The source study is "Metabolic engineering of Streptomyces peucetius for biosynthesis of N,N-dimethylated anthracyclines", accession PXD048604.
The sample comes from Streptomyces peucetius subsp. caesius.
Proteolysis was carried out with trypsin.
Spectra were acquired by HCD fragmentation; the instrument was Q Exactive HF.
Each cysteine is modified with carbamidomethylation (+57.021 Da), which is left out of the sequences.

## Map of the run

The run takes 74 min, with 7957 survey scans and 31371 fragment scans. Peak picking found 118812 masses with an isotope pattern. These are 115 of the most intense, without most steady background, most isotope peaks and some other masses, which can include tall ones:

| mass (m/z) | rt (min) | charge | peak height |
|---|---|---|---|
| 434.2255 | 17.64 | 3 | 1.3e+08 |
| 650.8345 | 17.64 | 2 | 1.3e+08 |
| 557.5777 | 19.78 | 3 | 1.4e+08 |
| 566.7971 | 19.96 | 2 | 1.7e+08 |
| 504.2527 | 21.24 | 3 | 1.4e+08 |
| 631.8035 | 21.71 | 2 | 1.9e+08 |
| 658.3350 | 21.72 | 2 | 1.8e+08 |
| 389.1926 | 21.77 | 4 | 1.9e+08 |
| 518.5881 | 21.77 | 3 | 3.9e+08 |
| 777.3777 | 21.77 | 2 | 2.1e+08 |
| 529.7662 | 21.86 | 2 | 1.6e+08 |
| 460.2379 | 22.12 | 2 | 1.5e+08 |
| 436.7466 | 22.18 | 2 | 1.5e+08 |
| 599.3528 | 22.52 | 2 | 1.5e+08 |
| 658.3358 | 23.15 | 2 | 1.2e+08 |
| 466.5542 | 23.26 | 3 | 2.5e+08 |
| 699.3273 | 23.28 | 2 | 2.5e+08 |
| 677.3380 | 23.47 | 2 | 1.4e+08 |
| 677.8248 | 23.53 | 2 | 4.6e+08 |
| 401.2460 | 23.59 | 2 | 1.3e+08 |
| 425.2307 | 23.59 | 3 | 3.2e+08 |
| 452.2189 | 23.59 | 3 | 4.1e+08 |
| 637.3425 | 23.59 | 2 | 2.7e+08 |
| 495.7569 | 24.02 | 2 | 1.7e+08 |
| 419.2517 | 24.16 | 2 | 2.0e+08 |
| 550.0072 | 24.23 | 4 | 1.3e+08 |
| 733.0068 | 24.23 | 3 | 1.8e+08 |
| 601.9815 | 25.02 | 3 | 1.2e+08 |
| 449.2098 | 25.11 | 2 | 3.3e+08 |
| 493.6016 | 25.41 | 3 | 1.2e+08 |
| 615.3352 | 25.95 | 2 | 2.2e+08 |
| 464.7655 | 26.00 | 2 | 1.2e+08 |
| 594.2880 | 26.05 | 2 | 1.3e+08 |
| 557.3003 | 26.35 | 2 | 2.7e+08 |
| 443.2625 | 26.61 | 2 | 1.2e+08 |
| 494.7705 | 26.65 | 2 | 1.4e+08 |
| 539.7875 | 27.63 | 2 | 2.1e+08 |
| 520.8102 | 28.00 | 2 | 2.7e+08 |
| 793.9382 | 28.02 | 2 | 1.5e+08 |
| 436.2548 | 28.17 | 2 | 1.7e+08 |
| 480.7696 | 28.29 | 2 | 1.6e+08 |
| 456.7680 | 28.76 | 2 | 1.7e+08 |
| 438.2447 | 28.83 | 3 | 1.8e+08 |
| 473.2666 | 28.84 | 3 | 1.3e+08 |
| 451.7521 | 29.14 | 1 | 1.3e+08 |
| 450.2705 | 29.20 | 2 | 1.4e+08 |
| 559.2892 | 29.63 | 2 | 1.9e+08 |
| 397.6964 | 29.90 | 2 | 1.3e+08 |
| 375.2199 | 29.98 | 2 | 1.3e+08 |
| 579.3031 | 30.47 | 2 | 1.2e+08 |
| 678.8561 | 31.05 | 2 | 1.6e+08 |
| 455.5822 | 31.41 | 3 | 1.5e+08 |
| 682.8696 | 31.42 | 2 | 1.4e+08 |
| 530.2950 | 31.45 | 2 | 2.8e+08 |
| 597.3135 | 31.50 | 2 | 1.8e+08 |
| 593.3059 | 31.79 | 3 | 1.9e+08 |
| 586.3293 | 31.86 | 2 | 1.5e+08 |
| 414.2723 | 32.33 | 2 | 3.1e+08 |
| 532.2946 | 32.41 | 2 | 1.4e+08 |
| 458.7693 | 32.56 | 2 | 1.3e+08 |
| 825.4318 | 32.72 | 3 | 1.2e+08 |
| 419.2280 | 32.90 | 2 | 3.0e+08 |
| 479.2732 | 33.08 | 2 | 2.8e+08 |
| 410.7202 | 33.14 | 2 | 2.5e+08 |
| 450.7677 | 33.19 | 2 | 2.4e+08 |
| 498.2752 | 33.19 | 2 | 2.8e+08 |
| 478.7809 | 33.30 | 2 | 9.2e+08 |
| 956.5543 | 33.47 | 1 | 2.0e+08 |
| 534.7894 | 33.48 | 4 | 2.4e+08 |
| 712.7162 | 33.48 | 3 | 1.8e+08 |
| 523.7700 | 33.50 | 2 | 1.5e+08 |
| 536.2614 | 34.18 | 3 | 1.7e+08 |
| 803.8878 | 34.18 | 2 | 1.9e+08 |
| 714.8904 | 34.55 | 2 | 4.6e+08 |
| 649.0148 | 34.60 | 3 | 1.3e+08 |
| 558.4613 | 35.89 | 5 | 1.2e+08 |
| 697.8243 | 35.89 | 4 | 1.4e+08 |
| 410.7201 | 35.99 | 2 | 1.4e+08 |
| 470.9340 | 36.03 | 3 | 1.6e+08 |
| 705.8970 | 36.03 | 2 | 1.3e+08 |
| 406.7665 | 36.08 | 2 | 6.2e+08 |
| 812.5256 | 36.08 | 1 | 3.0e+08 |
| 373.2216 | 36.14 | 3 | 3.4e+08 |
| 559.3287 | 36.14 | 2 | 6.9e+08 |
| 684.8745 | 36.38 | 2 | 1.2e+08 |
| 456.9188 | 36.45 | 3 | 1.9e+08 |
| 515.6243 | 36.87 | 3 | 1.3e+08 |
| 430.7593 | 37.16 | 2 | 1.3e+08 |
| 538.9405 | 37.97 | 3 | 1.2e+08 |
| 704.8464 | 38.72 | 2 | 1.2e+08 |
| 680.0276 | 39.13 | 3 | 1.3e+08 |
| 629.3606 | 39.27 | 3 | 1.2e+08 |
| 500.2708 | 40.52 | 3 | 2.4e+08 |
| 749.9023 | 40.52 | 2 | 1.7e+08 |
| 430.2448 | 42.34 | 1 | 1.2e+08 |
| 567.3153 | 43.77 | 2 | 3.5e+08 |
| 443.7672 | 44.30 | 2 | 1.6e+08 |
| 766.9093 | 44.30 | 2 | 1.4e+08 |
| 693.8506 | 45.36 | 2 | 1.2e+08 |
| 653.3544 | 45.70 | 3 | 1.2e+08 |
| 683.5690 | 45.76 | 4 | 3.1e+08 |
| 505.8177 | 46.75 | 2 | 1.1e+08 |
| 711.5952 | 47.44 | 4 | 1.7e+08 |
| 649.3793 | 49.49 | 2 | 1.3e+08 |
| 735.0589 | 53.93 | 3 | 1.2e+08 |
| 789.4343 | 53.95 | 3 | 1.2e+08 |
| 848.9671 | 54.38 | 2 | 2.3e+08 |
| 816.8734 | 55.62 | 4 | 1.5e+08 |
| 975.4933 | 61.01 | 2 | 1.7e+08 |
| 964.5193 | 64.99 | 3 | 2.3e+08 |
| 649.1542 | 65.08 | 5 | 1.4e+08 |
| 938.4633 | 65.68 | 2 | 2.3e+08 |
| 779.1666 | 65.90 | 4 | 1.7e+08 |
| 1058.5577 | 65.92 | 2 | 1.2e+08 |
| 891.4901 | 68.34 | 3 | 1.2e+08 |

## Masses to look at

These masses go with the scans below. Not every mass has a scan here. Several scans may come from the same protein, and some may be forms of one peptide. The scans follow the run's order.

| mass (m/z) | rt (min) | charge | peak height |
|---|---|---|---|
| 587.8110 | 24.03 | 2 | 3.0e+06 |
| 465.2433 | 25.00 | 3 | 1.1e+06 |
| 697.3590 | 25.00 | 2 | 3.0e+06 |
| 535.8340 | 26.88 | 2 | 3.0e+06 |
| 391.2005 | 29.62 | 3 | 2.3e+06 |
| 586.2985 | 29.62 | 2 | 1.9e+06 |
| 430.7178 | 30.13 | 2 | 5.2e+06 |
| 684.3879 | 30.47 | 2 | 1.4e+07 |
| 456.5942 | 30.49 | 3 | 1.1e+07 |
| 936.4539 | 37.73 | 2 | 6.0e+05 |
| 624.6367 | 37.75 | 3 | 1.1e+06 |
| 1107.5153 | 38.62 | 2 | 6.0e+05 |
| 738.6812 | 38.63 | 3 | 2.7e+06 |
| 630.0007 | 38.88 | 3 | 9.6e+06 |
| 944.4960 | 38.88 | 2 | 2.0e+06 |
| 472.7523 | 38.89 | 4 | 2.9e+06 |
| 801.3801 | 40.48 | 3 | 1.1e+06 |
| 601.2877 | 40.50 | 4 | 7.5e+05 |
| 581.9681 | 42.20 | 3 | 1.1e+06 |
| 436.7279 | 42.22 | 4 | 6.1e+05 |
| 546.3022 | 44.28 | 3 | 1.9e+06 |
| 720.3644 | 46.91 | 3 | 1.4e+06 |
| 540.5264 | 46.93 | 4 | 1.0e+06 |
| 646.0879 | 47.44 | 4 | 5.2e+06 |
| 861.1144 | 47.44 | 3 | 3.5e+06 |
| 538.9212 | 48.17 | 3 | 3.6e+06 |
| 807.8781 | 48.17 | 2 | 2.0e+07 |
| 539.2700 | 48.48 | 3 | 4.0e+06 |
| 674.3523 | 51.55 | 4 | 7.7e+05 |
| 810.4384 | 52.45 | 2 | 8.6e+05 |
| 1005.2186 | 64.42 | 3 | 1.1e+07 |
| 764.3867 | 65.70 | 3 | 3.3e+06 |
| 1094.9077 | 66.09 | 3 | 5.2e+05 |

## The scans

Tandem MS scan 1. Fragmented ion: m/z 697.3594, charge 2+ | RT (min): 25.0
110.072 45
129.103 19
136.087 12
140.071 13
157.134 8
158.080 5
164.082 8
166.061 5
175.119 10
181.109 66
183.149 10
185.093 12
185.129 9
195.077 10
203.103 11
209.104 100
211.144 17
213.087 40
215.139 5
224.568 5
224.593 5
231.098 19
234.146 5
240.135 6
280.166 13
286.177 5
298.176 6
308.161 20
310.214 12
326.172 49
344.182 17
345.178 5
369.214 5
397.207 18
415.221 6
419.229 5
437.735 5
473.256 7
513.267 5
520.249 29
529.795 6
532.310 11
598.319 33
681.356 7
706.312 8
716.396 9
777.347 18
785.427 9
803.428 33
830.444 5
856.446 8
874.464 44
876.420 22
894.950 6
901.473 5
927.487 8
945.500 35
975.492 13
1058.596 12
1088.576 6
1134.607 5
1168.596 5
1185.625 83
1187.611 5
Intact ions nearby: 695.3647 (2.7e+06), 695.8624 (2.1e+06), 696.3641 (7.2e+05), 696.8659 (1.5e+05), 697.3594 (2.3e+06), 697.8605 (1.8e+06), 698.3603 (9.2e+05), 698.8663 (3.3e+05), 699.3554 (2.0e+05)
Fragment matches: 175.119: y1, 520.249: y5, 706.312: y7, 777.347: y8, 876.420: y9, 975.492: y10, 1088.576: y11, 1185.625: y12, 209.104: b2, 1168.596: y12-NH3, 181.109: a2, 183.149: internal PL-CO, 211.144: internal PL, 310.214: internal PLV, 110.072: imm. H
Matches:
  HAPLVVAADGNSSR - good

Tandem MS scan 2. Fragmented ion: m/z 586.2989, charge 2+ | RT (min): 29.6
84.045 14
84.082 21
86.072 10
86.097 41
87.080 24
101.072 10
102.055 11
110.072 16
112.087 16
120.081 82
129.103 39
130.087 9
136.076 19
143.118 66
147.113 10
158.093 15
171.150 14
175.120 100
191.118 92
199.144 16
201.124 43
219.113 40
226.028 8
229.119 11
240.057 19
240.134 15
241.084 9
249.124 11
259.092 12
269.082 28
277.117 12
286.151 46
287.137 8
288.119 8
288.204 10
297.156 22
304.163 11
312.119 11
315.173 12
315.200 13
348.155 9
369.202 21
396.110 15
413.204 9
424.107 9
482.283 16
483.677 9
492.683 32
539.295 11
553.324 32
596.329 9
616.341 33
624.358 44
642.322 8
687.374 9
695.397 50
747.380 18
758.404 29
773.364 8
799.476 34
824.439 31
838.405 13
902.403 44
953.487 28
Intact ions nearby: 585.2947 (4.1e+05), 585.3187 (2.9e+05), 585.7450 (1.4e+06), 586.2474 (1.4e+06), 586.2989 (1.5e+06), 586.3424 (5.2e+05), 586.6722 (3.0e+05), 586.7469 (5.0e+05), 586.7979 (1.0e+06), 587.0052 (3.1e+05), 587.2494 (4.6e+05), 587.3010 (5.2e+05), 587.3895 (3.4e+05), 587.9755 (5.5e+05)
Fragment matches: 175.120: y1, 369.202: y3, 482.283: y4, 553.324: y5, 624.358: y6, 695.397: y7, 824.439: y8, 953.487: y9, 219.113: b2, 348.155: b3, 158.093: y1-NH3, 191.118: a2, 241.084: internal EE-H2O, 249.124: internal FE-CO, 259.092: internal EE, 277.117: internal FE, 84.045: imm. E-H2O, 86.097: imm. L/I, 102.055: imm. E, 110.072: imm. H, 112.087: imm. R-NH3, 120.081: imm. F
Matches:
  AFEEAAALGHR - firm

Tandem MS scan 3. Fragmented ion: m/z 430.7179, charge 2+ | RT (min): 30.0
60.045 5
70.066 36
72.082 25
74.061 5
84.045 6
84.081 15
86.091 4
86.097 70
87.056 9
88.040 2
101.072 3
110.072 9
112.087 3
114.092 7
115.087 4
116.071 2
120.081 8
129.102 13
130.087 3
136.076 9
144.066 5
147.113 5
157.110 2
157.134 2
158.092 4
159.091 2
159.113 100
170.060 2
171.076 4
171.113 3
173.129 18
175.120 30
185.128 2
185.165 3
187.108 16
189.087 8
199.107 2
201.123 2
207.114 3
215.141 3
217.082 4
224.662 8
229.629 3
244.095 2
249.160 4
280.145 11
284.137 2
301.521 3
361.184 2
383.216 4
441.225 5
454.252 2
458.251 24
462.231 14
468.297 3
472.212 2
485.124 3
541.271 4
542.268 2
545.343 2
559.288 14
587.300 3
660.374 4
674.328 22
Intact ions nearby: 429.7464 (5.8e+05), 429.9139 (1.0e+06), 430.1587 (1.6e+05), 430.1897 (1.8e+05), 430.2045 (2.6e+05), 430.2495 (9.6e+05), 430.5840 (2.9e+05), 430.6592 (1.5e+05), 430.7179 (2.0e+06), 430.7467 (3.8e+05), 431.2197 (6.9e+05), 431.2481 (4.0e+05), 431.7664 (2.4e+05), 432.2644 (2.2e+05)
Fragment matches: 175.120: y1, 458.251: y3, 587.300: y4, 674.328: y5, 187.108: b2, 157.110: y1-H2O, 158.092: y1-NH3, 441.225: y3-NH3, 60.045: a1, 159.113: a2, 189.087: internal SE-CO, 217.082: internal SE, 70.066: imm. P, 72.082: imm. V, 84.045: imm. E-H2O, 112.087: imm. R-NH3, 159.091: imm. W
Matches:
  SVSEPWR - good
From: 6,7-dimethyl-8-ribityllumazine synthase (ribH, A0ABY6I2Q4)

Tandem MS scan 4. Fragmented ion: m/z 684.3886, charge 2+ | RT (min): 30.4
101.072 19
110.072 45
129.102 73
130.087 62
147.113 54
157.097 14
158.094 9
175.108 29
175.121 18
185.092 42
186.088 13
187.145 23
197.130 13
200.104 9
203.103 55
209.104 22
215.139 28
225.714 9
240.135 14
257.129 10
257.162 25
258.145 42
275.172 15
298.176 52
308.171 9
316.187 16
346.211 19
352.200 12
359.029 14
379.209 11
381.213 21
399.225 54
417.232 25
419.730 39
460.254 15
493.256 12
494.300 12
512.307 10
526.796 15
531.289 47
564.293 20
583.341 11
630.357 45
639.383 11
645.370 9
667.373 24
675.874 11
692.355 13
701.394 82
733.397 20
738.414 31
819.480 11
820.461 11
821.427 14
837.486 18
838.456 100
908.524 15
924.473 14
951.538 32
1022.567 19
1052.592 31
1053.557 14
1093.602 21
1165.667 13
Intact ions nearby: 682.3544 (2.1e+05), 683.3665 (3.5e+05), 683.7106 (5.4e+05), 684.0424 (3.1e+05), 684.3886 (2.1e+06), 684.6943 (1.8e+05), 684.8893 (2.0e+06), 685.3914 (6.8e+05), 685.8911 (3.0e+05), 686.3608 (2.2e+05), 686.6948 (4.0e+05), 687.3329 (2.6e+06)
Fragment matches: 147.113: y1, 275.172: y2, 346.211: y3, 460.254: y4, 531.289: y5, 630.357: y6, 701.394: y7, 838.456: y8, 419.730: y8++, 951.538: y9, 1052.592: y10, 526.796: y10++, 1165.667: y11, 583.341: y11++, 203.103: b2, 316.187: b3, 417.232: b4, 667.373: b6, 738.414: b7, 837.486: b8, 908.524: b9, 1022.567: b10, 1093.602: b11, 129.102: y1-H2O, 130.087: y1-NH3, 257.162: y2-H2O, 258.145: y2-NH3, 821.427: y8-NH3, 185.092: b2-H2O, 298.176: b3-H2O, 399.225: b4-H2O, 512.307: b5-H2O, 819.480: b8-H2O, 175.108: a2, 639.383: a6, 675.874: precursor-NH3++, 158.094: internal AN-CO, 186.088: internal AN, 187.145: internal TL-CO, 197.130: internal TL-H2O, 200.104: internal AQ, 209.104: internal HA, 215.139: internal TL, 308.171: internal HAV, 352.200: internal TLH, 379.209: internal HAVA, 101.072: imm. Q, 110.072: imm. H
Matches:
  TTLTLHAVANAQK - firm
From: Protein RecA (recA, A0ABY6IDK2)

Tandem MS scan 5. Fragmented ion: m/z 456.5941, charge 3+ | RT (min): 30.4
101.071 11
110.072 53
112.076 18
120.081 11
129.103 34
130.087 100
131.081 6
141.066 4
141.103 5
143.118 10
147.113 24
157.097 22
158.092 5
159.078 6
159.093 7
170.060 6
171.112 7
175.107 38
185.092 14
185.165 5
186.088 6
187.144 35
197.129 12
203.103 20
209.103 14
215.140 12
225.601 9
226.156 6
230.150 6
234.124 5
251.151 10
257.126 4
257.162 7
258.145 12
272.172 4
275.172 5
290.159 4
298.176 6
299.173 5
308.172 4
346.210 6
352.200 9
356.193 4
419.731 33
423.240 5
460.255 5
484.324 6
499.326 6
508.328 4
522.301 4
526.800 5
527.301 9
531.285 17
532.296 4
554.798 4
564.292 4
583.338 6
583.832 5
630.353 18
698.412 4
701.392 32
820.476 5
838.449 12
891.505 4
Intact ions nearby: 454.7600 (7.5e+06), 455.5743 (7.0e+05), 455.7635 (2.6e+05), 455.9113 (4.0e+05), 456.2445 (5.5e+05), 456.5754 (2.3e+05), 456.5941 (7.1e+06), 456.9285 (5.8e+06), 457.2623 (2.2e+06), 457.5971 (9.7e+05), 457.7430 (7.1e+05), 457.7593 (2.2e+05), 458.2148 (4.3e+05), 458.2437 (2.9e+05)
The same neutral mass as scan 4, at another charge and at about the same time. Recurring here: scan 4's y4, y5, y6, y7, y8, y8++, y10++ and y11++.
Fragment matches: 147.113: y1, 275.172: y2, 346.210: y3, 460.255: y4, 531.285: y5, 630.353: y6, 701.392: y7, 838.449: y8, 419.731: y8++, 526.800: y10++, 583.338: y11++, 203.103: b2, 129.103: y1-H2O, 130.087: y1-NH3, 257.162: y2-H2O, 258.145: y2-NH3, 185.092: b2-H2O, 298.176: b3-H2O, 175.107: a2, 143.118: internal AV-CO, 158.092: internal AN-CO, 171.112: internal AV, 186.088: internal AN, 187.144: internal TL-CO, 197.129: internal TL-H2O, 209.103: internal HA, 215.140: internal TL, 251.151: internal LH, 257.126: internal ANA, 308.172: internal HAV, 352.200: internal TLH, 356.193: internal AVAN, 101.071: imm. Q, 110.072: imm. H
Matches:
  TTLTLHAVANAQK - firm
From: Protein RecA (recA, A0ABY6IDK2)

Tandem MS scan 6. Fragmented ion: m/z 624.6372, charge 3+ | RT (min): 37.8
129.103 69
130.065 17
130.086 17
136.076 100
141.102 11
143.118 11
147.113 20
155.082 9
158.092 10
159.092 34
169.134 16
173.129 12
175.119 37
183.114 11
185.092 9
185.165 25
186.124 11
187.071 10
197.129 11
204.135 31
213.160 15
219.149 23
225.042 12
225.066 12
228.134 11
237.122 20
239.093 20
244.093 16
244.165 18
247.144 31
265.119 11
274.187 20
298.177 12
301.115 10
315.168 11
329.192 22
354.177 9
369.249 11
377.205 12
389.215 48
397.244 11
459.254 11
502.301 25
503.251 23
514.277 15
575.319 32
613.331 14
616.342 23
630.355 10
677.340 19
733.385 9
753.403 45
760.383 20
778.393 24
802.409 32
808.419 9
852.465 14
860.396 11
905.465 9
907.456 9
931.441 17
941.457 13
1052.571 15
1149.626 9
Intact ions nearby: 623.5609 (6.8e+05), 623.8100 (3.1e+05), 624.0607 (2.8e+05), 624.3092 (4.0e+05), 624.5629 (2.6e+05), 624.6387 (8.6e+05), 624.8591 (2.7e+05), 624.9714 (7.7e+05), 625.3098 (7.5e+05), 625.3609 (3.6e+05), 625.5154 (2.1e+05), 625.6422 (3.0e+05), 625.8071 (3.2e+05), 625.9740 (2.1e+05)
Fragment matches: 147.113: y1, 204.135: y2, 389.215: y4, 502.301: y5, 630.355: y6, 802.409: y8, 931.441: y9, 514.277: b5, 677.340: b6, 778.393: b7, 941.457: b8, 129.103: y1-H2O, 130.086: y1-NH3, 186.124: y2-H2O, 315.168: y3-NH3, 613.331: y6-NH3, 183.114: b2-NH3, 760.383: b7-H2O, 301.115: internal GDQ, 136.076: imm. Y, 159.092: imm. W
Matches:
  KAGAWYTYEGDQLGQGK - firm
From: Protein RecA (recA, A0ABY6IDK2)

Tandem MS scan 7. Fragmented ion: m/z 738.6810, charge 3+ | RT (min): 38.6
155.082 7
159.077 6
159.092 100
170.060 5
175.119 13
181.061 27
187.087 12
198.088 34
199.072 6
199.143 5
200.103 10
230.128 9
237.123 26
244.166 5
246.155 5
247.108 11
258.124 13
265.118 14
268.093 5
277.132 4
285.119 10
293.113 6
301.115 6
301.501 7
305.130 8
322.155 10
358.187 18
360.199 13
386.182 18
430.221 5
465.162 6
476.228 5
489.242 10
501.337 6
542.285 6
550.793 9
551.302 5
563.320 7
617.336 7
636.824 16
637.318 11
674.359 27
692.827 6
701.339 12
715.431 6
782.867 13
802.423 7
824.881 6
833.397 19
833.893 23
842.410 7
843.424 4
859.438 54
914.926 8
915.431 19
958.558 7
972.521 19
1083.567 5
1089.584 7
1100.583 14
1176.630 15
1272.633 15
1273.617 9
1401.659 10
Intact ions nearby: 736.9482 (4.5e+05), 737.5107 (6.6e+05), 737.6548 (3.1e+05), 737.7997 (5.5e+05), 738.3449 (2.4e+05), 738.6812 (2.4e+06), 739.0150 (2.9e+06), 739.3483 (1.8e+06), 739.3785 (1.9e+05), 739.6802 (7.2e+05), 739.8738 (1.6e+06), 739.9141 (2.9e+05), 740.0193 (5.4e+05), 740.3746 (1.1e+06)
Fragment matches: 175.119: y1, 246.155: y2, 360.199: y3, 489.242: y4, 617.336: y5, 674.359: y6, 802.423: y7, 859.438: y8, 430.221: y8++, 972.521: y9, 1100.583: y10, 550.793: y10++, 1272.633: y12, 636.824: y12++, 1401.659: y13, 701.339: y13++, 782.867: y14++, 833.397: y15++, 914.926: y16++, 200.103: b3, 386.182: b4, 842.410: y8-NH3, 1083.567: y10-NH3, 542.285: y10-NH3++, 692.827: y13-NH3++, 824.881: y15-NH3++, 358.187: a4, 230.128: internal AW-CO, 237.123: internal YT-CO, 247.108: internal YT-H2O, 258.124: internal AW, 265.118: internal YT, 293.113: internal YE, 301.115: internal GDQ, 465.162: internal YEGD, 159.092: imm. W, 833.893: y15++ isotope
Matches:
  AGAWYTYEGDQLGQGKENAR - firm
From: Protein RecA (recA, A0ABY6IDK2)

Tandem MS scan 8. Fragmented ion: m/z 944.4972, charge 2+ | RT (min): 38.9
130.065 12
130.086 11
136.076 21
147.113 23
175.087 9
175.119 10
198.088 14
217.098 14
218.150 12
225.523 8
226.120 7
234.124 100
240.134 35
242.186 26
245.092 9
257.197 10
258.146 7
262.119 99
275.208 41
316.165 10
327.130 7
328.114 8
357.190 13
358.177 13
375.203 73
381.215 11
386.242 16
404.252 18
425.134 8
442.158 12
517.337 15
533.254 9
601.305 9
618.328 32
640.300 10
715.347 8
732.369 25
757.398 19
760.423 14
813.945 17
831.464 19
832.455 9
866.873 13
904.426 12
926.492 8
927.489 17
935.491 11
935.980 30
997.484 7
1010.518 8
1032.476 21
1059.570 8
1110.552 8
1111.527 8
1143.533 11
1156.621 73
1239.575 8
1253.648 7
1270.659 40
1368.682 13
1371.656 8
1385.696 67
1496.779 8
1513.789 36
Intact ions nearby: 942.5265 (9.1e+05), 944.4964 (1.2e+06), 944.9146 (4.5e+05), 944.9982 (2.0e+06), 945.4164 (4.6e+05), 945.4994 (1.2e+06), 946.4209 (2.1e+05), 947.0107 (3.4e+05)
Fragment matches: 147.113: y1, 275.208: y2, 404.252: y3, 517.337: y4, 760.423: y6, 831.464: y7, 1059.570: y9, 1156.621: y10, 1270.659: y11, 1385.696: y12, 1513.789: y13, 757.398: y13++, 813.945: y14++, 262.119: b2, 375.203: b3, 618.328: b5, 732.369: b6, 1371.656: b12, 130.086: y1-NH3, 257.197: y2-H2O, 386.242: y3-H2O, 1253.648: y11-NH3, 245.092: b2-NH3, 357.190: b3-H2O, 358.177: b3-NH3, 601.305: b5-NH3, 715.347: b6-NH3, 1110.552: b10-H2O, 234.124: a2, 935.491: precursor-H2O++, 935.980: precursor-NH3++, 240.134: internal EK-H2O, 242.186: internal LK, 258.146: internal EK, 327.130: internal DNP, 442.158: internal DNPD, 640.300: internal PDLANE
Matches:
  NFLKDNPDLANEIEKK - firm
From: Protein RecA (recA, A0ABY6IDK2)

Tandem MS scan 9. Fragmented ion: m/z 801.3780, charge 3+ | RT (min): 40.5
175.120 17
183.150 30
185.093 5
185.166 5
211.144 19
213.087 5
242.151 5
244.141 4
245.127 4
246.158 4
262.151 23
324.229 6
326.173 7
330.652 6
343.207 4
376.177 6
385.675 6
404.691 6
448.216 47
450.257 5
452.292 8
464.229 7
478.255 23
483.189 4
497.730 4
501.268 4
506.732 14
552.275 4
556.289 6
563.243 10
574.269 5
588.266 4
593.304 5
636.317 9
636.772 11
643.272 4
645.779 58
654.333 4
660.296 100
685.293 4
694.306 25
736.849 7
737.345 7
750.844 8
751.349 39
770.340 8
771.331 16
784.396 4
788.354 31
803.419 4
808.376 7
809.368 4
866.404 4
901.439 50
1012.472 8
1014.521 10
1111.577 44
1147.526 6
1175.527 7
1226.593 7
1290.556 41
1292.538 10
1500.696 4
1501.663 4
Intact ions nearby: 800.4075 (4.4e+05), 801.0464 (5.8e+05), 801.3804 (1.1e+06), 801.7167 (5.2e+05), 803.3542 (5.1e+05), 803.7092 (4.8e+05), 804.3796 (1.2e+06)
Fragment matches: 175.120: y1, 262.151: y2, 448.216: y4, 563.243: y5, 660.296: y6, 330.652: y6++, 788.354: y7, 901.439: y8, 1014.521: y9, 1111.577: y10, 556.289: y10++, 1226.593: y11, 244.141: b2, 478.255: b4, 636.317: b6, 751.349: b7, 376.177: b7++, 808.376: b8, 404.691: b8++, 1012.472: b10, 506.732: b10++, 1175.527: b11, 588.266: b11++, 1290.556: b12, 645.779: b12++, 694.306: b13++, 1500.696: b14, 750.844: b14++, 245.127: y2-NH3, 643.272: y6-NH3, 770.340: y7-H2O, 771.331: y7-NH3, 385.675: y7-H2O++, 497.730: b10-H2O++, 636.772: b12-H2O++, 685.293: b13-H2O++, 450.257: a4, 1147.526: a11, 183.150: internal PI-CO, 185.093: internal SP, 211.144: internal PI, 213.087: internal DP, 242.151: internal LQ, 324.229: internal PIL, 326.173: internal DPI, 483.189: internal FGYD
Matches:
  RSPHGTN(deam)GFGYDPILQPDGESR at M+1 - good

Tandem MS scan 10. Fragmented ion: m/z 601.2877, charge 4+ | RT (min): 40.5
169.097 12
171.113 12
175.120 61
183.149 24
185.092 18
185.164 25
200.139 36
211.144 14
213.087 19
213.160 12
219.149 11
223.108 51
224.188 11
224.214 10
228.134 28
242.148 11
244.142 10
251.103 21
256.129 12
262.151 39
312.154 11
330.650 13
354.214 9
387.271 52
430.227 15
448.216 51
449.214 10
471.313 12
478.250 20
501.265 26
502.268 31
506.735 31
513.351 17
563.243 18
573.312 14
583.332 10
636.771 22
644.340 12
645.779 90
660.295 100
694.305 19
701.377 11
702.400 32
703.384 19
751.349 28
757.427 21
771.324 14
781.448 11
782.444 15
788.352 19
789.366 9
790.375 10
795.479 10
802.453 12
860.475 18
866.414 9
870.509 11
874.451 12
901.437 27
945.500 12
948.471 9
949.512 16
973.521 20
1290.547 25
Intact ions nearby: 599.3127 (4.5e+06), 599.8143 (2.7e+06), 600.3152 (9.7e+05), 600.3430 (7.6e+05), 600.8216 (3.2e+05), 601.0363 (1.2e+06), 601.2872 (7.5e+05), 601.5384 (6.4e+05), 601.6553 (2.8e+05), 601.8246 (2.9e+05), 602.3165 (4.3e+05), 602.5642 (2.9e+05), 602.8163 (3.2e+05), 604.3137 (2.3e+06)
Fragment matches: 175.120: y1, 262.151: y2, 448.216: y4, 563.243: y5, 660.295: y6, 330.650: y6++, 788.352: y7, 901.437: y8, 244.142: b2, 478.250: b4, 751.349: b7, 506.735: b10++, 1290.547: b12, 645.779: b12++, 694.305: b13++, 771.324: y7-NH3, 636.771: b12-H2O++, 183.149: internal PI-CO, 185.092: internal SP, 211.144: internal PI, 213.087: internal DP, 242.148: internal LQ
Matches:
  RSPHGTN(deam)GFGYDPILQPDGESR at M+1 - good

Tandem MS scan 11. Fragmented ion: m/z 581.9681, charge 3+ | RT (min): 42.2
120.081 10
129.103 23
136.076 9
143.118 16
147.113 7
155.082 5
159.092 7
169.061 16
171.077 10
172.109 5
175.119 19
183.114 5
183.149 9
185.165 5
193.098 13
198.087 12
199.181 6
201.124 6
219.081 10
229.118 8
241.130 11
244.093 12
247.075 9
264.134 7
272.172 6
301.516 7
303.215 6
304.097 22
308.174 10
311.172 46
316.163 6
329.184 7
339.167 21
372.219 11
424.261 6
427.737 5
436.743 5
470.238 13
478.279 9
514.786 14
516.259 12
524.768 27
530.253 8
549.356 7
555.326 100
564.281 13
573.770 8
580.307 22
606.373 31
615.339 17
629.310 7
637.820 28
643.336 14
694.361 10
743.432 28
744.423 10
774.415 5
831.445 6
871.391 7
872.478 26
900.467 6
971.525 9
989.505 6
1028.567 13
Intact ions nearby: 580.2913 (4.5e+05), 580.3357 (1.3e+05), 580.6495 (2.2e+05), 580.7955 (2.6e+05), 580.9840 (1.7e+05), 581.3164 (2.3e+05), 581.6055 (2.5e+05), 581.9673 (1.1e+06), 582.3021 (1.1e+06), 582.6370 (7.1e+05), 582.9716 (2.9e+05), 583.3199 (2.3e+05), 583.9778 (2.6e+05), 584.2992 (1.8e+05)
Fragment matches: 147.113: y1, 303.215: y2, 549.356: y4, 606.373: y5, 743.432: y6, 372.219: y6++, 872.478: y7, 436.743: y7++, 1028.567: y9, 514.786: y9++, 580.307: y10++, 637.820: y11++, 694.361: y12++, 244.093: b3, 129.103: y1-H2O, 427.737: y7-H2O++, 629.310: y11-NH3++, 169.061: b2-H2O, 339.167: b4-H2O, 304.097: internal DMG, 120.081: imm. F
Matches:
  EGGLIDMGVEHGFVRK - firm
From: Protein RecA (recA, A0ABY6IDK2)

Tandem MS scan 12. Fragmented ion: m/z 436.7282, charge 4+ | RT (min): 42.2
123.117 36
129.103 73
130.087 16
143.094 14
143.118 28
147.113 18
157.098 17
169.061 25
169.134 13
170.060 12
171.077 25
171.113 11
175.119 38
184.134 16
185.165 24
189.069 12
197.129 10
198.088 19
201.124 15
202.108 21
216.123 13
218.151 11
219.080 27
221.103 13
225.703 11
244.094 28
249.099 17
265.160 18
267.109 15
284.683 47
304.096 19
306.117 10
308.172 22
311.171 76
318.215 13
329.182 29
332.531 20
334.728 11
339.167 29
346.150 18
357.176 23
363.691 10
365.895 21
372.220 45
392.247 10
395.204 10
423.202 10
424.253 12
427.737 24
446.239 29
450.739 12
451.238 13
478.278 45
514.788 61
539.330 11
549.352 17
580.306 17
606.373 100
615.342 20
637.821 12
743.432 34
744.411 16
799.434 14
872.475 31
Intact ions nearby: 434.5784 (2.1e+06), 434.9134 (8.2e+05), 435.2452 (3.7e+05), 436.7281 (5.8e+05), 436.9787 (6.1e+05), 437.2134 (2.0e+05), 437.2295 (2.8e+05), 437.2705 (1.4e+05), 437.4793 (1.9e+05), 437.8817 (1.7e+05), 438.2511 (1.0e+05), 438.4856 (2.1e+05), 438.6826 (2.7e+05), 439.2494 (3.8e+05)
The same neutral mass as scan 11, at another charge and at about the same time. Shared peaks include scan 11's y4, y5, y6, y6++, y7, y9++, y10++ and y11++.
Fragment matches: 147.113: y1, 549.352: y4, 606.373: y5, 743.432: y6, 372.220: y6++, 872.475: y7, 514.788: y9++, 580.306: y10++, 637.821: y11++, 244.094: b3, 357.176: b4, 129.103: y1-H2O, 130.087: y1-NH3, 427.737: y7-H2O++, 169.061: b2-H2O, 339.167: b4-H2O, 329.182: a4, 304.096: internal DMG, 423.202: internal GVEH
Matches:
  EGGLIDMGVEHGFVRK - firm
From: Protein RecA (recA, A0ABY6IDK2)

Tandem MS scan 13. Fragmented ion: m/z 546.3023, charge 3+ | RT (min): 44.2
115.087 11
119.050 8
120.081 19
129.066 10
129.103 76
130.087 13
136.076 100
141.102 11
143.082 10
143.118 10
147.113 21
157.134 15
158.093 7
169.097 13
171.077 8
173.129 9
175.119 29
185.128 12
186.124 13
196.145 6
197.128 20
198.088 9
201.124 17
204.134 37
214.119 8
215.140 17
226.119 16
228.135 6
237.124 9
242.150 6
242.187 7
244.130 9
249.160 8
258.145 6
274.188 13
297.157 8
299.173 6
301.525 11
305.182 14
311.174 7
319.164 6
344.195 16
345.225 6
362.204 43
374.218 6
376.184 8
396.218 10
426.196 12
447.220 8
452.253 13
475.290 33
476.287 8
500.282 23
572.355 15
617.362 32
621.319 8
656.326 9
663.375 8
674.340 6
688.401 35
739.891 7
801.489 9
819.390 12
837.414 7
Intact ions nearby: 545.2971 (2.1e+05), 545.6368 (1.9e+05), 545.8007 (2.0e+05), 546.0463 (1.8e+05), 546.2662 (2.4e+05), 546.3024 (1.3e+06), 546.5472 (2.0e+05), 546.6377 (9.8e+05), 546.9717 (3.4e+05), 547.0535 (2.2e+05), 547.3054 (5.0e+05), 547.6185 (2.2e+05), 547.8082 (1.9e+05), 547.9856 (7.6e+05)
Fragment matches: 147.113: y1, 204.134: y2, 305.182: y3, 362.204: y4, 475.290: y5, 617.362: y7, 688.401: y8, 801.489: y9, 129.103: y1-H2O, 130.087: y1-NH3, 186.124: y2-H2O, 344.195: y4-H2O, 198.088: b2-H2O, 311.174: b3-H2O, 426.196: b4-H2O, 656.326: b6-NH3, 819.390: b7-NH3, 115.087: internal AA-CO, 143.082: internal AA, 157.134: internal LA-CO, 173.129: internal SL-CO, 185.128: internal LA, 201.124: internal SL, 214.119: internal AAA, 242.150: internal ALG, 244.130: internal DK, 136.076: imm. Y
Matches:
  QSLDKTYLAAALGTGK - firm

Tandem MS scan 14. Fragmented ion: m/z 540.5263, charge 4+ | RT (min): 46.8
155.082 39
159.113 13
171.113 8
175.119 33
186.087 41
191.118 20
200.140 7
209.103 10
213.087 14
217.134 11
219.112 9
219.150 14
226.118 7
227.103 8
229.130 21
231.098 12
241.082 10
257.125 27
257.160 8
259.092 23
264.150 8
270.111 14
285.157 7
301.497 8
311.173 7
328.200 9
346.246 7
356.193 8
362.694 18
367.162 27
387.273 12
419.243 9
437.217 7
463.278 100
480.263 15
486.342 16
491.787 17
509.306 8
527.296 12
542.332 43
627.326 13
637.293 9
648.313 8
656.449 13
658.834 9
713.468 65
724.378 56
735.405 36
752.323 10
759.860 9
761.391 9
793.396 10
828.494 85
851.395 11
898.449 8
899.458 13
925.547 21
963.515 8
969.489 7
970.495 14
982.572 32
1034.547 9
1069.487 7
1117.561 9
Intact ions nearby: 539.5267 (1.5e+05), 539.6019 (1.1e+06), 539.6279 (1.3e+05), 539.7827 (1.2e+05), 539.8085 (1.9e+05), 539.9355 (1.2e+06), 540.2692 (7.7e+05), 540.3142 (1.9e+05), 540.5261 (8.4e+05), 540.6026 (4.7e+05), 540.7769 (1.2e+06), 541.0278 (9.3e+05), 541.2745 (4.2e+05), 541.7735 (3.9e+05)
Fragment matches: 346.246: y3, 509.306: y4, 735.405: y6, 963.515: y8, 1034.547: y9, 793.396: y14++, 186.087: b3, 257.125: b4, 356.193: b5, 229.130: a4, 328.200: a5
Matches:
  AGGAVAFVDAEHALDPEYAKK - good
From: Protein RecA (recA, A0ABY6IDK2)

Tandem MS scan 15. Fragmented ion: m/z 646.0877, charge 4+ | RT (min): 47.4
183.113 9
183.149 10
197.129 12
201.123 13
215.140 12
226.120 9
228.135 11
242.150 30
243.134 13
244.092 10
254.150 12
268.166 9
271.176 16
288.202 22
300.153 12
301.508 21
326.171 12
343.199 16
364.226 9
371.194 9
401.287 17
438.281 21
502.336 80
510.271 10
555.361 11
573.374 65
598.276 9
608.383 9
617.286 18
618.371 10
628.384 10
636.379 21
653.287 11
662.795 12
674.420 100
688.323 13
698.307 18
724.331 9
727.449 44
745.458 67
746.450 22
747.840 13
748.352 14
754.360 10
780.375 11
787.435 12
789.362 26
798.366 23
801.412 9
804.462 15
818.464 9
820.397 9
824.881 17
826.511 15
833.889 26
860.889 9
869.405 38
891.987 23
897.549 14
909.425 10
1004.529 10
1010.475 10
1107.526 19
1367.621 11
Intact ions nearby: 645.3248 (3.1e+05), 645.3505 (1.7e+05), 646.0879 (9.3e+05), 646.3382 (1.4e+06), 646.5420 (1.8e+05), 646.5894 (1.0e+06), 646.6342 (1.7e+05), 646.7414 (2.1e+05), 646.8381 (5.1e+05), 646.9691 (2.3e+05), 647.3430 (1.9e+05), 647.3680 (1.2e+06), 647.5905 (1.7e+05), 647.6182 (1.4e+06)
Fragment matches: 288.202: y2, 401.287: y3, 502.336: y4, 573.374: y5, 674.420: y6, 745.458: y7, 242.150: b3, 371.194: b4, 598.276: b12++, 662.795: b13++, 698.307: b14++, 747.840: b15++, 798.366: b16++, 833.889: b17++, 869.405: b18++, 271.176: y2-NH3, 555.361: y5-H2O, 727.449: y7-H2O, 364.226: y7-H2O++, 826.511: y8-H2O, 897.549: y9-H2O, 789.362: b16-H2O++, 824.881: b17-H2O++, 860.889: b18-NH3++, 343.199: a4, 183.113: internal VT-H2O, 197.129: internal TI-H2O, 201.123: internal VT, 215.140: internal TI, 243.134: internal IE, 244.092: internal NE, 300.153: internal GIE
Matches:
  AGIEGSNEDKGHEAVTAAVATATILR - tentative
  AGLEGSNEDKGHEAVTAAVATATILR - tentative
Leucine and isoleucine cannot be told apart here.
From: 6,7-dimethyl-8-ribityllumazine synthase (ribH, A0ABY6I2Q4)

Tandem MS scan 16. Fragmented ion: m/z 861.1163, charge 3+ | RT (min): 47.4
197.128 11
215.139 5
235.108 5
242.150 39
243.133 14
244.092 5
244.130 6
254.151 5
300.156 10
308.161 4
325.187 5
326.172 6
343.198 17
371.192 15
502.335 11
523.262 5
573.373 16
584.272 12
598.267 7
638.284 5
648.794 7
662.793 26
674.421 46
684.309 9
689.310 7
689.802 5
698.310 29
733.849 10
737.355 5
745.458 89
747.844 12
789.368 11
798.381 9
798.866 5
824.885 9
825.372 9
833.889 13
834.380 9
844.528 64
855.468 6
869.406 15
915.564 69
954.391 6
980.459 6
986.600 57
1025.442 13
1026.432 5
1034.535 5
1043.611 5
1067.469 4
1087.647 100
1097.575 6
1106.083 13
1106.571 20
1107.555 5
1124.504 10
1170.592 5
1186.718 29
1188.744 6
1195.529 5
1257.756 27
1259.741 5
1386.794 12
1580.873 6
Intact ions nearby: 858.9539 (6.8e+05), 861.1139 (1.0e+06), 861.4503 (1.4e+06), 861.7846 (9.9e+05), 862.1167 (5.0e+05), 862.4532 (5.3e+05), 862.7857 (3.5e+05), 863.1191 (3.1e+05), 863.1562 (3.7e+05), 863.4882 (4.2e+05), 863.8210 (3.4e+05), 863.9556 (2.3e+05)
Fragment matches: 502.335: y4, 573.373: y5, 674.421: y6, 745.458: y7, 844.528: y8, 915.564: y9, 986.600: y10, 1087.647: y11, 1186.718: y12, 1257.756: y13, 1386.794: y14, 1580.873: y16, 1106.083: y22++, 1170.592: y23++, 242.150: b3, 371.192: b4, 1195.529: b12, 598.267: b12++, 662.793: b13++, 698.310: b14++, 747.844: b15++, 833.889: b17++, 869.406: b18++, 689.310: b14-H2O++, 689.802: b14-NH3++, 789.368: b16-H2O++, 824.885: b17-H2O++, 825.372: b17-NH3++, 343.198: a4, 197.128: internal TI-H2O, 215.139: internal TI, 243.133: internal IE, 244.092: internal NE, 244.130: internal DK, 300.156: internal GIE
Matches:
  AGIEGSNEDKGHEAVTAAVATATILR - tentative
  AGLEGSNEDKGHEAVTAAVATATILR - tentative
Leucine and isoleucine cannot be told apart here.
From: 6,7-dimethyl-8-ribityllumazine synthase (ribH, A0ABY6I2Q4)

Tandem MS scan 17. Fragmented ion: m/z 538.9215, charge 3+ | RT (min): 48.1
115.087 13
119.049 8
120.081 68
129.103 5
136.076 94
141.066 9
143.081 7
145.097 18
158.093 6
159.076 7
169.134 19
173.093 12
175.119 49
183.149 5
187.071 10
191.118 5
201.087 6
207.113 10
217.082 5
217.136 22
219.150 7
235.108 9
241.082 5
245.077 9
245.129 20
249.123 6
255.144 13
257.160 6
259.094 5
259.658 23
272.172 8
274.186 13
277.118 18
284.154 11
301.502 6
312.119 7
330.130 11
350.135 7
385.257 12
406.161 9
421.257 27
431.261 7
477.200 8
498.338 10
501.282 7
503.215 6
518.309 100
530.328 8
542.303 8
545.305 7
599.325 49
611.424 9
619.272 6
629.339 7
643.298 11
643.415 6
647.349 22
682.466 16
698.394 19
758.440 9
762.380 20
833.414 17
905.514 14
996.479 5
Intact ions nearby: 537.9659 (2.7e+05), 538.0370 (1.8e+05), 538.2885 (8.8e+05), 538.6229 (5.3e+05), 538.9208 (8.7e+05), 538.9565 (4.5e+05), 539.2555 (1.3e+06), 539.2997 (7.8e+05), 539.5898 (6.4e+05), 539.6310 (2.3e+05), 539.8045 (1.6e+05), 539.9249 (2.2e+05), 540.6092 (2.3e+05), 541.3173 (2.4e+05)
Fragment matches: 175.119: y1, 274.186: y2, 421.257: y3, 518.309: y4, 259.658: y4++, 647.349: y5, 762.380: y6, 833.414: y7, 996.479: y8, 143.081: b2, 619.272: b6, 158.093: y1-NH3, 257.160: y2-NH3, 501.282: y4-NH3, 629.339: y5-H2O, 115.087: a2, 159.076: internal AD-CO, 173.093: internal EA-CO, 187.071: internal AD, 201.087: internal EA, 207.113: internal AY-CO, 217.082: internal DE-CO, 235.108: internal AY, 241.082: internal EE-H2O, 245.077: internal DE, 245.129: internal PF, 249.123: internal FE-CO, 259.094: internal EE, 277.118: internal FE, 312.119: internal EEA-H2O, 330.130: internal EEA, 350.135: internal YAD, 406.161: internal FEE, 477.200: internal AFEE, 120.081: imm. F, 136.076: imm. Y
Matches:
  AAFEEAYADEPFVR - firm

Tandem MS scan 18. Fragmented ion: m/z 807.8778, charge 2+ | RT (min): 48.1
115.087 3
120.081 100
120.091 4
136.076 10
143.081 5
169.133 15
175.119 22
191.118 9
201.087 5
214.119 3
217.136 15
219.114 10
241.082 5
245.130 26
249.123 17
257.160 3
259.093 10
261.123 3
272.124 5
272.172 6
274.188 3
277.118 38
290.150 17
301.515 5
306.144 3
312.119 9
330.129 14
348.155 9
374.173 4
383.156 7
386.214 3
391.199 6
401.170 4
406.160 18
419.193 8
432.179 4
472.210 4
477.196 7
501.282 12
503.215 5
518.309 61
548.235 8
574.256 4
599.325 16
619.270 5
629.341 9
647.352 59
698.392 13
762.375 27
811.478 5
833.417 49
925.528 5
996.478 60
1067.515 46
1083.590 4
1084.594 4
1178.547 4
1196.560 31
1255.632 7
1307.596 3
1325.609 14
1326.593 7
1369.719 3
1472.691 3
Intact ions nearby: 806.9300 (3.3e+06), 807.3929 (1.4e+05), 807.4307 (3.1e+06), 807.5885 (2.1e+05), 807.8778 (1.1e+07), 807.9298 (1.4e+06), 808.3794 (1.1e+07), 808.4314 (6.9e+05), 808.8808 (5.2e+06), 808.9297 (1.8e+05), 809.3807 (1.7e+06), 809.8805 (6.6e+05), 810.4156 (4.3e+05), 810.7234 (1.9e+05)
The same neutral mass as scan 17, in a different charge state and at about the same time. The peaks in common include that scan's b6, y1, y2, y4, y5, y6, y7 and y8.
Fragment matches: 175.119: y1, 274.188: y2, 518.309: y4, 647.352: y5, 762.375: y6, 833.417: y7, 996.478: y8, 1067.515: y9, 1196.560: y10, 1325.609: y11, 143.081: b2, 290.150: b3, 419.193: b4, 548.235: b5, 619.270: b6, 257.160: y2-NH3, 501.282: y4-NH3, 629.341: y5-H2O, 1178.547: y10-H2O, 1307.596: y11-H2O, 115.087: a2, 391.199: a4, 191.118: internal AF-CO, 201.087: internal EA, 219.114: internal AF, 241.082: internal EE-H2O, 249.123: internal FE-CO, 259.093: internal EE, 277.118: internal FE, 306.144: internal AYA, 312.119: internal EEA-H2O, 330.129: internal EEA, 348.155: internal AFE, 374.173: internal EPF, 406.160: internal FEE, 477.196: internal AFEE, 120.081: imm. F, 136.076: imm. Y
Matches:
  AAFEEAYADEPFVR - firm
Likely co-fragmented peptide: LMLGDGTNIVGGVNPR/2 at m/z 806.93, with 245.130: b2, 272.172: y2, 386.214: y3, 599.325: y6, 698.392: y7, 811.478: y8, 925.528: y9, 1083.590: y11, 1255.632: y13

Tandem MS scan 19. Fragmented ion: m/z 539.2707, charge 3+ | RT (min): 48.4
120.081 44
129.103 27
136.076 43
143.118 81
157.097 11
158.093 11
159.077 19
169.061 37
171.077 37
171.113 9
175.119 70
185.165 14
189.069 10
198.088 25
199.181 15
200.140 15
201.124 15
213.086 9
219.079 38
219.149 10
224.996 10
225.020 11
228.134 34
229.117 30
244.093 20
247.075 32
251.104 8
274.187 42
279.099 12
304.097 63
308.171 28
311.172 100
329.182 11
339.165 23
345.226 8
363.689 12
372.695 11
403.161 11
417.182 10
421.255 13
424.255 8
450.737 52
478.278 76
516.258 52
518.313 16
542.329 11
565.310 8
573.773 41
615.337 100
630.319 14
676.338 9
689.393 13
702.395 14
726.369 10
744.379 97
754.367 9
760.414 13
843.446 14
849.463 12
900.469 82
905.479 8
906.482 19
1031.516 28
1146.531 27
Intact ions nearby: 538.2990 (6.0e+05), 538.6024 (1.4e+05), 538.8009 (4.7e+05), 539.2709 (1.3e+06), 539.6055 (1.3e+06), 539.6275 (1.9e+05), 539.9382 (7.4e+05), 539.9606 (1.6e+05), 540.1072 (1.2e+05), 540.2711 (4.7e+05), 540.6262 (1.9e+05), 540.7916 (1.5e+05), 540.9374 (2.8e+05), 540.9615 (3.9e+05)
Relative to scan 11, the neutral mass is about 128.09 Da lighter. The peaks in common include that scan's b3. Shifted by that mass, divided by the ion's charge: that scan's y2 to 175.119 (y1 here), y4 to 421.255 (y3 here), y5 to 478.278 (y4 here), y6 to 615.337 (y5 here), y6++ to 308.171 (y5++ here).
Fragment matches: 175.119: y1, 274.187: y2, 421.255: y3, 478.278: y4, 615.337: y5, 308.171: y5++, 744.379: y6, 372.695: y6++, 843.446: y7, 900.469: y8, 450.737: y8++, 1031.516: y9, 516.258: y9++, 1146.531: y10, 573.773: y10++, 630.319: y11++, 244.093: b3, 158.093: y1-NH3, 726.369: y6-H2O, 363.689: y6-H2O++, 169.061: b2-H2O, 339.165: b4-H2O, 159.077: a2, 129.103: internal GV-CO, 143.118: internal GL-CO, 157.097: internal GV, 171.113: internal GL, 189.069: internal MG, 201.124: internal ID-CO, 219.079: internal DM-CO, 228.134: internal GGL, 229.117: internal ID, 247.075: internal DM, 304.097: internal DMG, 417.182: internal IDMG, 120.081: imm. F
Matches:
  EGGLIDMGVEHGFVR - firm
From: Protein RecA (recA, A0ABY6IDK2)

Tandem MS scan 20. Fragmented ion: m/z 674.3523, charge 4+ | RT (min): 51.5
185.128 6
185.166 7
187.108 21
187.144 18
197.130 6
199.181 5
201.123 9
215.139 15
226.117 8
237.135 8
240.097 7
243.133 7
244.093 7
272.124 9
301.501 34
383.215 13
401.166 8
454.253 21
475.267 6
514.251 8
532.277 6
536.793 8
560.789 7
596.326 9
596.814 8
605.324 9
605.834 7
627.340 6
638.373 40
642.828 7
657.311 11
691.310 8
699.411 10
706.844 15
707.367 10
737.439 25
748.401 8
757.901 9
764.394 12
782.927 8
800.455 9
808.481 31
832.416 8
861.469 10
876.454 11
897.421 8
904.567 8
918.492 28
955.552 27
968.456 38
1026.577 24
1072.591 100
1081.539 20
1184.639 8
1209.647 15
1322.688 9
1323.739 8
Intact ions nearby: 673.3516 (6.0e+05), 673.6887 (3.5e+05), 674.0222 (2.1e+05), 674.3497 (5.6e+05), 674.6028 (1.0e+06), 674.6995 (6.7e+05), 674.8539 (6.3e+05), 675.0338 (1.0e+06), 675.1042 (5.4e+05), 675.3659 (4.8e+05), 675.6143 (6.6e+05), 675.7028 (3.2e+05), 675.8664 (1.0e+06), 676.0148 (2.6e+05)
Fragment matches: 383.215: y3, 454.253: y4, 638.373: y6, 737.439: y7, 808.481: y8, 955.552: y9, 1026.577: y10, 1184.639: y12, 757.901: y16++, 897.421: b8, 968.456: b9, 1081.539: b10, 532.277: b10-H2O++, 199.181: a2, 244.093: internal GGE
Matches:
  ILTHCNTGALVSGGEGTAFAVALAAHR - good

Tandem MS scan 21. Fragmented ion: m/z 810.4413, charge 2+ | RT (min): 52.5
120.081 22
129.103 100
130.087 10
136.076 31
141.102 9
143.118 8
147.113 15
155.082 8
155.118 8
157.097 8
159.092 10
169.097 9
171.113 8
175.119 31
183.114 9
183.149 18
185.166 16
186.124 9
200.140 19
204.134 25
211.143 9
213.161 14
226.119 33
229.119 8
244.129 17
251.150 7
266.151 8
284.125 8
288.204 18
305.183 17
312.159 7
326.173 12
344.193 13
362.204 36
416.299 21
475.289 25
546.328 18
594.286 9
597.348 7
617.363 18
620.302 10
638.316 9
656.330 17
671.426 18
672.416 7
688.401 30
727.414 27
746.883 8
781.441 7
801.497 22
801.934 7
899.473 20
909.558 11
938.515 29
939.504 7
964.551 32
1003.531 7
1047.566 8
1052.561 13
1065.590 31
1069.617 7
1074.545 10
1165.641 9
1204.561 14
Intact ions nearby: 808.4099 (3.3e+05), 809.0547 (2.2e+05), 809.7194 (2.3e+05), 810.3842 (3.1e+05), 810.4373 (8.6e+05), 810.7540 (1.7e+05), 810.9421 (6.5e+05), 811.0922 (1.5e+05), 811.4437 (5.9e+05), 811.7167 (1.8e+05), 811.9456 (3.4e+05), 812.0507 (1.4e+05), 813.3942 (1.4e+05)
Relative to scan 13, this peptide measures about 17.02 Da lighter. Recurring here: that scan's y1, y2, y3, y4, y5, y7, y8 and y9.
Fragment matches: 147.113: y1, 204.134: y2, 305.183: y3, 362.204: y4, 475.289: y5, 546.328: y6, 617.363: y7, 688.401: y8, 801.497: y9, 964.551: y10, 1065.590: y11, 597.348: y12++, 312.159: b3, 656.330: b6, 1074.545: b10, 129.103: y1-H2O, 130.087: y1-NH3, 186.124: y2-H2O, 344.193: y4-H2O, 638.316: b6-H2O, 801.934: precursor-NH3++, 136.076: imm. Y
Matches:
  (pyro)-QSLDKTYLAAALGTGK - firm

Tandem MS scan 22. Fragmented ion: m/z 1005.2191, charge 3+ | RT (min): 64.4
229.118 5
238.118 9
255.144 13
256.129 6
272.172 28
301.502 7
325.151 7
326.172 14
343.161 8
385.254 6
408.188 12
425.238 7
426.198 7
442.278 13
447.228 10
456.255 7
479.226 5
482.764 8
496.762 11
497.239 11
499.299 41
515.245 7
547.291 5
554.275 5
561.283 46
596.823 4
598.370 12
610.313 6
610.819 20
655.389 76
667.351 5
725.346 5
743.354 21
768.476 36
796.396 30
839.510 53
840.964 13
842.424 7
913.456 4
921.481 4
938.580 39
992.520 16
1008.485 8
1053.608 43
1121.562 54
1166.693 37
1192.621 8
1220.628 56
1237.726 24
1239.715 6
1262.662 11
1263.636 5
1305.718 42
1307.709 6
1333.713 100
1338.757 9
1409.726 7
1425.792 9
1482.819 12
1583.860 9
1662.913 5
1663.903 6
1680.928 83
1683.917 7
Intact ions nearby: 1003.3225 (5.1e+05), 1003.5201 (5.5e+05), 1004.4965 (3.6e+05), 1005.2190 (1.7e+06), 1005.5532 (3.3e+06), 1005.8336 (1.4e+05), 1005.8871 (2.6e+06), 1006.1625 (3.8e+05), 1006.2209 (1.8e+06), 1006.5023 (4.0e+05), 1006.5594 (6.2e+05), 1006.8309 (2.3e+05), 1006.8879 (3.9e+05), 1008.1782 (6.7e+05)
Fragment matches: 272.172: y2, 385.254: y3, 442.278: y4, 499.299: y5, 598.370: y6, 655.389: y7, 768.476: y8, 839.510: y9, 938.580: y10, 1053.608: y11, 1166.693: y12, 1237.726: y13, 1425.792: y15, 1482.819: y16, 1583.860: y17, 1680.928: y18, 840.964: y18++, 456.255: b4, 667.351: b6, 796.396: b7, 447.228: b8++, 992.520: b9, 496.762: b9++, 1121.562: b10, 561.283: b10++, 1220.628: b11, 610.819: b11++, 1333.713: b12, 255.144: y2-NH3, 1662.913: y18-H2O, 1663.903: y18-NH3, 1305.718: a12, 229.118: internal VE, 238.118: internal PTG-H2O, 256.129: internal PTG, 326.172: internal EPV, 343.161: internal PTGS, 425.238: internal PVEV, 515.245: internal PTGSTA
Matches:
  LGERPNEPVEVIPTGSTALDVALGVGGLPR - firm
From: Protein RecA (recA, A0ABY6IDK2)

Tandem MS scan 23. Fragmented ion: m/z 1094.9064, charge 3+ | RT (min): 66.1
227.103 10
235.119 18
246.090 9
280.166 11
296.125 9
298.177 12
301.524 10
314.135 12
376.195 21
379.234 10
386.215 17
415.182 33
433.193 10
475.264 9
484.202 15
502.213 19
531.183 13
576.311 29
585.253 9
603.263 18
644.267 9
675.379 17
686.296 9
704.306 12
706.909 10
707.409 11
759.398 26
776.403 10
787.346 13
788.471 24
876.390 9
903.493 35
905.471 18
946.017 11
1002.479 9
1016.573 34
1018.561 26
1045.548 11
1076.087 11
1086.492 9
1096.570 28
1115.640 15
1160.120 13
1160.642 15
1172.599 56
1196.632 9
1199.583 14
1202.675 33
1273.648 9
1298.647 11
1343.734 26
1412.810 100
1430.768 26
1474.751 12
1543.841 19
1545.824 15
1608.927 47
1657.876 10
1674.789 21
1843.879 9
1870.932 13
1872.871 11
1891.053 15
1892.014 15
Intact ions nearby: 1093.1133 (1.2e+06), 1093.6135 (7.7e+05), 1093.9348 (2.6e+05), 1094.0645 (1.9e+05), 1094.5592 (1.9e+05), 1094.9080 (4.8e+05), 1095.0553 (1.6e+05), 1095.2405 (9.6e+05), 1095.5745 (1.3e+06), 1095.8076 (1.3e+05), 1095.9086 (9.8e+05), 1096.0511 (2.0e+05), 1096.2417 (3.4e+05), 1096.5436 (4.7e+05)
Fragment matches: 376.195: y4, 475.264: y5, 576.311: y6, 675.379: y7, 788.471: y8, 903.493: y9, 1016.573: y10, 1115.640: y11, 1202.675: y12, 1412.810: y14, 706.909: y14++, 1608.927: y16, 246.090: b2, 1674.789: b17, 1891.053: y20-H2O, 280.166: internal PLS-H2O, 298.177: internal PLS, 386.215: internal RGTA, 707.409: y14++ isotope
Matches:
  MNADTVDEIRGTAAGTAPVPLSVLDLVTVGSGR - good

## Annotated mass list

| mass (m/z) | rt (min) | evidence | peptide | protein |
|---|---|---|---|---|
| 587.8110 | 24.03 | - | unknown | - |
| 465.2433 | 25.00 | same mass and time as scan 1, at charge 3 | HAPLVVAADGNSSR | - |
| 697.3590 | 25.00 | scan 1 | HAPLVVAADGNSSR | - |
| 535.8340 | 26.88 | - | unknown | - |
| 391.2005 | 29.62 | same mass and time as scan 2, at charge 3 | AFEEAAALGHR | - |
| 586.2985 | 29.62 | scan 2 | AFEEAAALGHR | - |
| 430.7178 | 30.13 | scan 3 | SVSEPWR | ribH |
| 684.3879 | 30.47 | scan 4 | TTLTLHAVANAQK | recA |
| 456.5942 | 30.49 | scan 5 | TTLTLHAVANAQK | recA |
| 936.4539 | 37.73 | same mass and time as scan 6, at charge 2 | KAGAWYTYEGDQLGQGK | recA |
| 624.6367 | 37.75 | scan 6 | KAGAWYTYEGDQLGQGK | recA |
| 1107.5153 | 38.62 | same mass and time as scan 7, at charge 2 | AGAWYTYEGDQLGQGKENAR | recA |
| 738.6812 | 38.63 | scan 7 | AGAWYTYEGDQLGQGKENAR | recA |
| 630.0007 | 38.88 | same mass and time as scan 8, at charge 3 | NFLKDNPDLANEIEKK | recA |
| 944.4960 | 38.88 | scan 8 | NFLKDNPDLANEIEKK | recA |
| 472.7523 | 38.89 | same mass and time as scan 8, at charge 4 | NFLKDNPDLANEIEKK | recA |
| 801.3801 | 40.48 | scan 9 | RSPHGTN(deam)GFGYDPILQPDGESR at M+1 | - |
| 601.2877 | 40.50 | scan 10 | RSPHGTN(deam)GFGYDPILQPDGESR at M+1 | - |
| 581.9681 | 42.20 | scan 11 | EGGLIDMGVEHGFVRK | recA |
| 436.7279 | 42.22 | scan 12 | EGGLIDMGVEHGFVRK | recA |
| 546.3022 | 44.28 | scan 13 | QSLDKTYLAAALGTGK | - |
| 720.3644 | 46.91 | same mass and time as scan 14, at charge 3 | AGGAVAFVDAEHALDPEYAKK | recA |
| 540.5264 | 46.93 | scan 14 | AGGAVAFVDAEHALDPEYAKK | recA |
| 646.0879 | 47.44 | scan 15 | AGIEGSNEDKGHEAVTAAVATATILR (I or L uncertain) | ribH |
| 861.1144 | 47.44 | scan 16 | AGIEGSNEDKGHEAVTAAVATATILR (I or L uncertain) | ribH |
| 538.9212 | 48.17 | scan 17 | AAFEEAYADEPFVR | - |
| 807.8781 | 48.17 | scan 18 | AAFEEAYADEPFVR | - |
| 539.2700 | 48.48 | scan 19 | EGGLIDMGVEHGFVR | recA |
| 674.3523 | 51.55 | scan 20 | ILTHCNTGALVSGGEGTAFAVALAAHR | - |
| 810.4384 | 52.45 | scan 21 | (pyro)-QSLDKTYLAAALGTGK | - |
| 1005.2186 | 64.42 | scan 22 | LGERPNEPVEVIPTGSTALDVALGVGGLPR | recA |
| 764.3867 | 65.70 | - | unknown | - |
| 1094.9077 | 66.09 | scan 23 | MNADTVDEIRGTAAGTAPVPLSVLDLVTVGSGR | - |

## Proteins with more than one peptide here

- Scans 3, 15 and 16: 2 peptides of 6,7-dimethyl-8-ribityllumazine synthase (ribH, A0ABY6I2Q4). These scans cover residues 129-161 of its 161 residues.
- Scans 4, 5, 6, 7, 8, 11, 12, 14, 19 and 22: 8 peptides of Protein RecA (recA, A0ABY6IDK2). These scans cover residues 29-58, 73-106 and 271-322 of its 374 residues.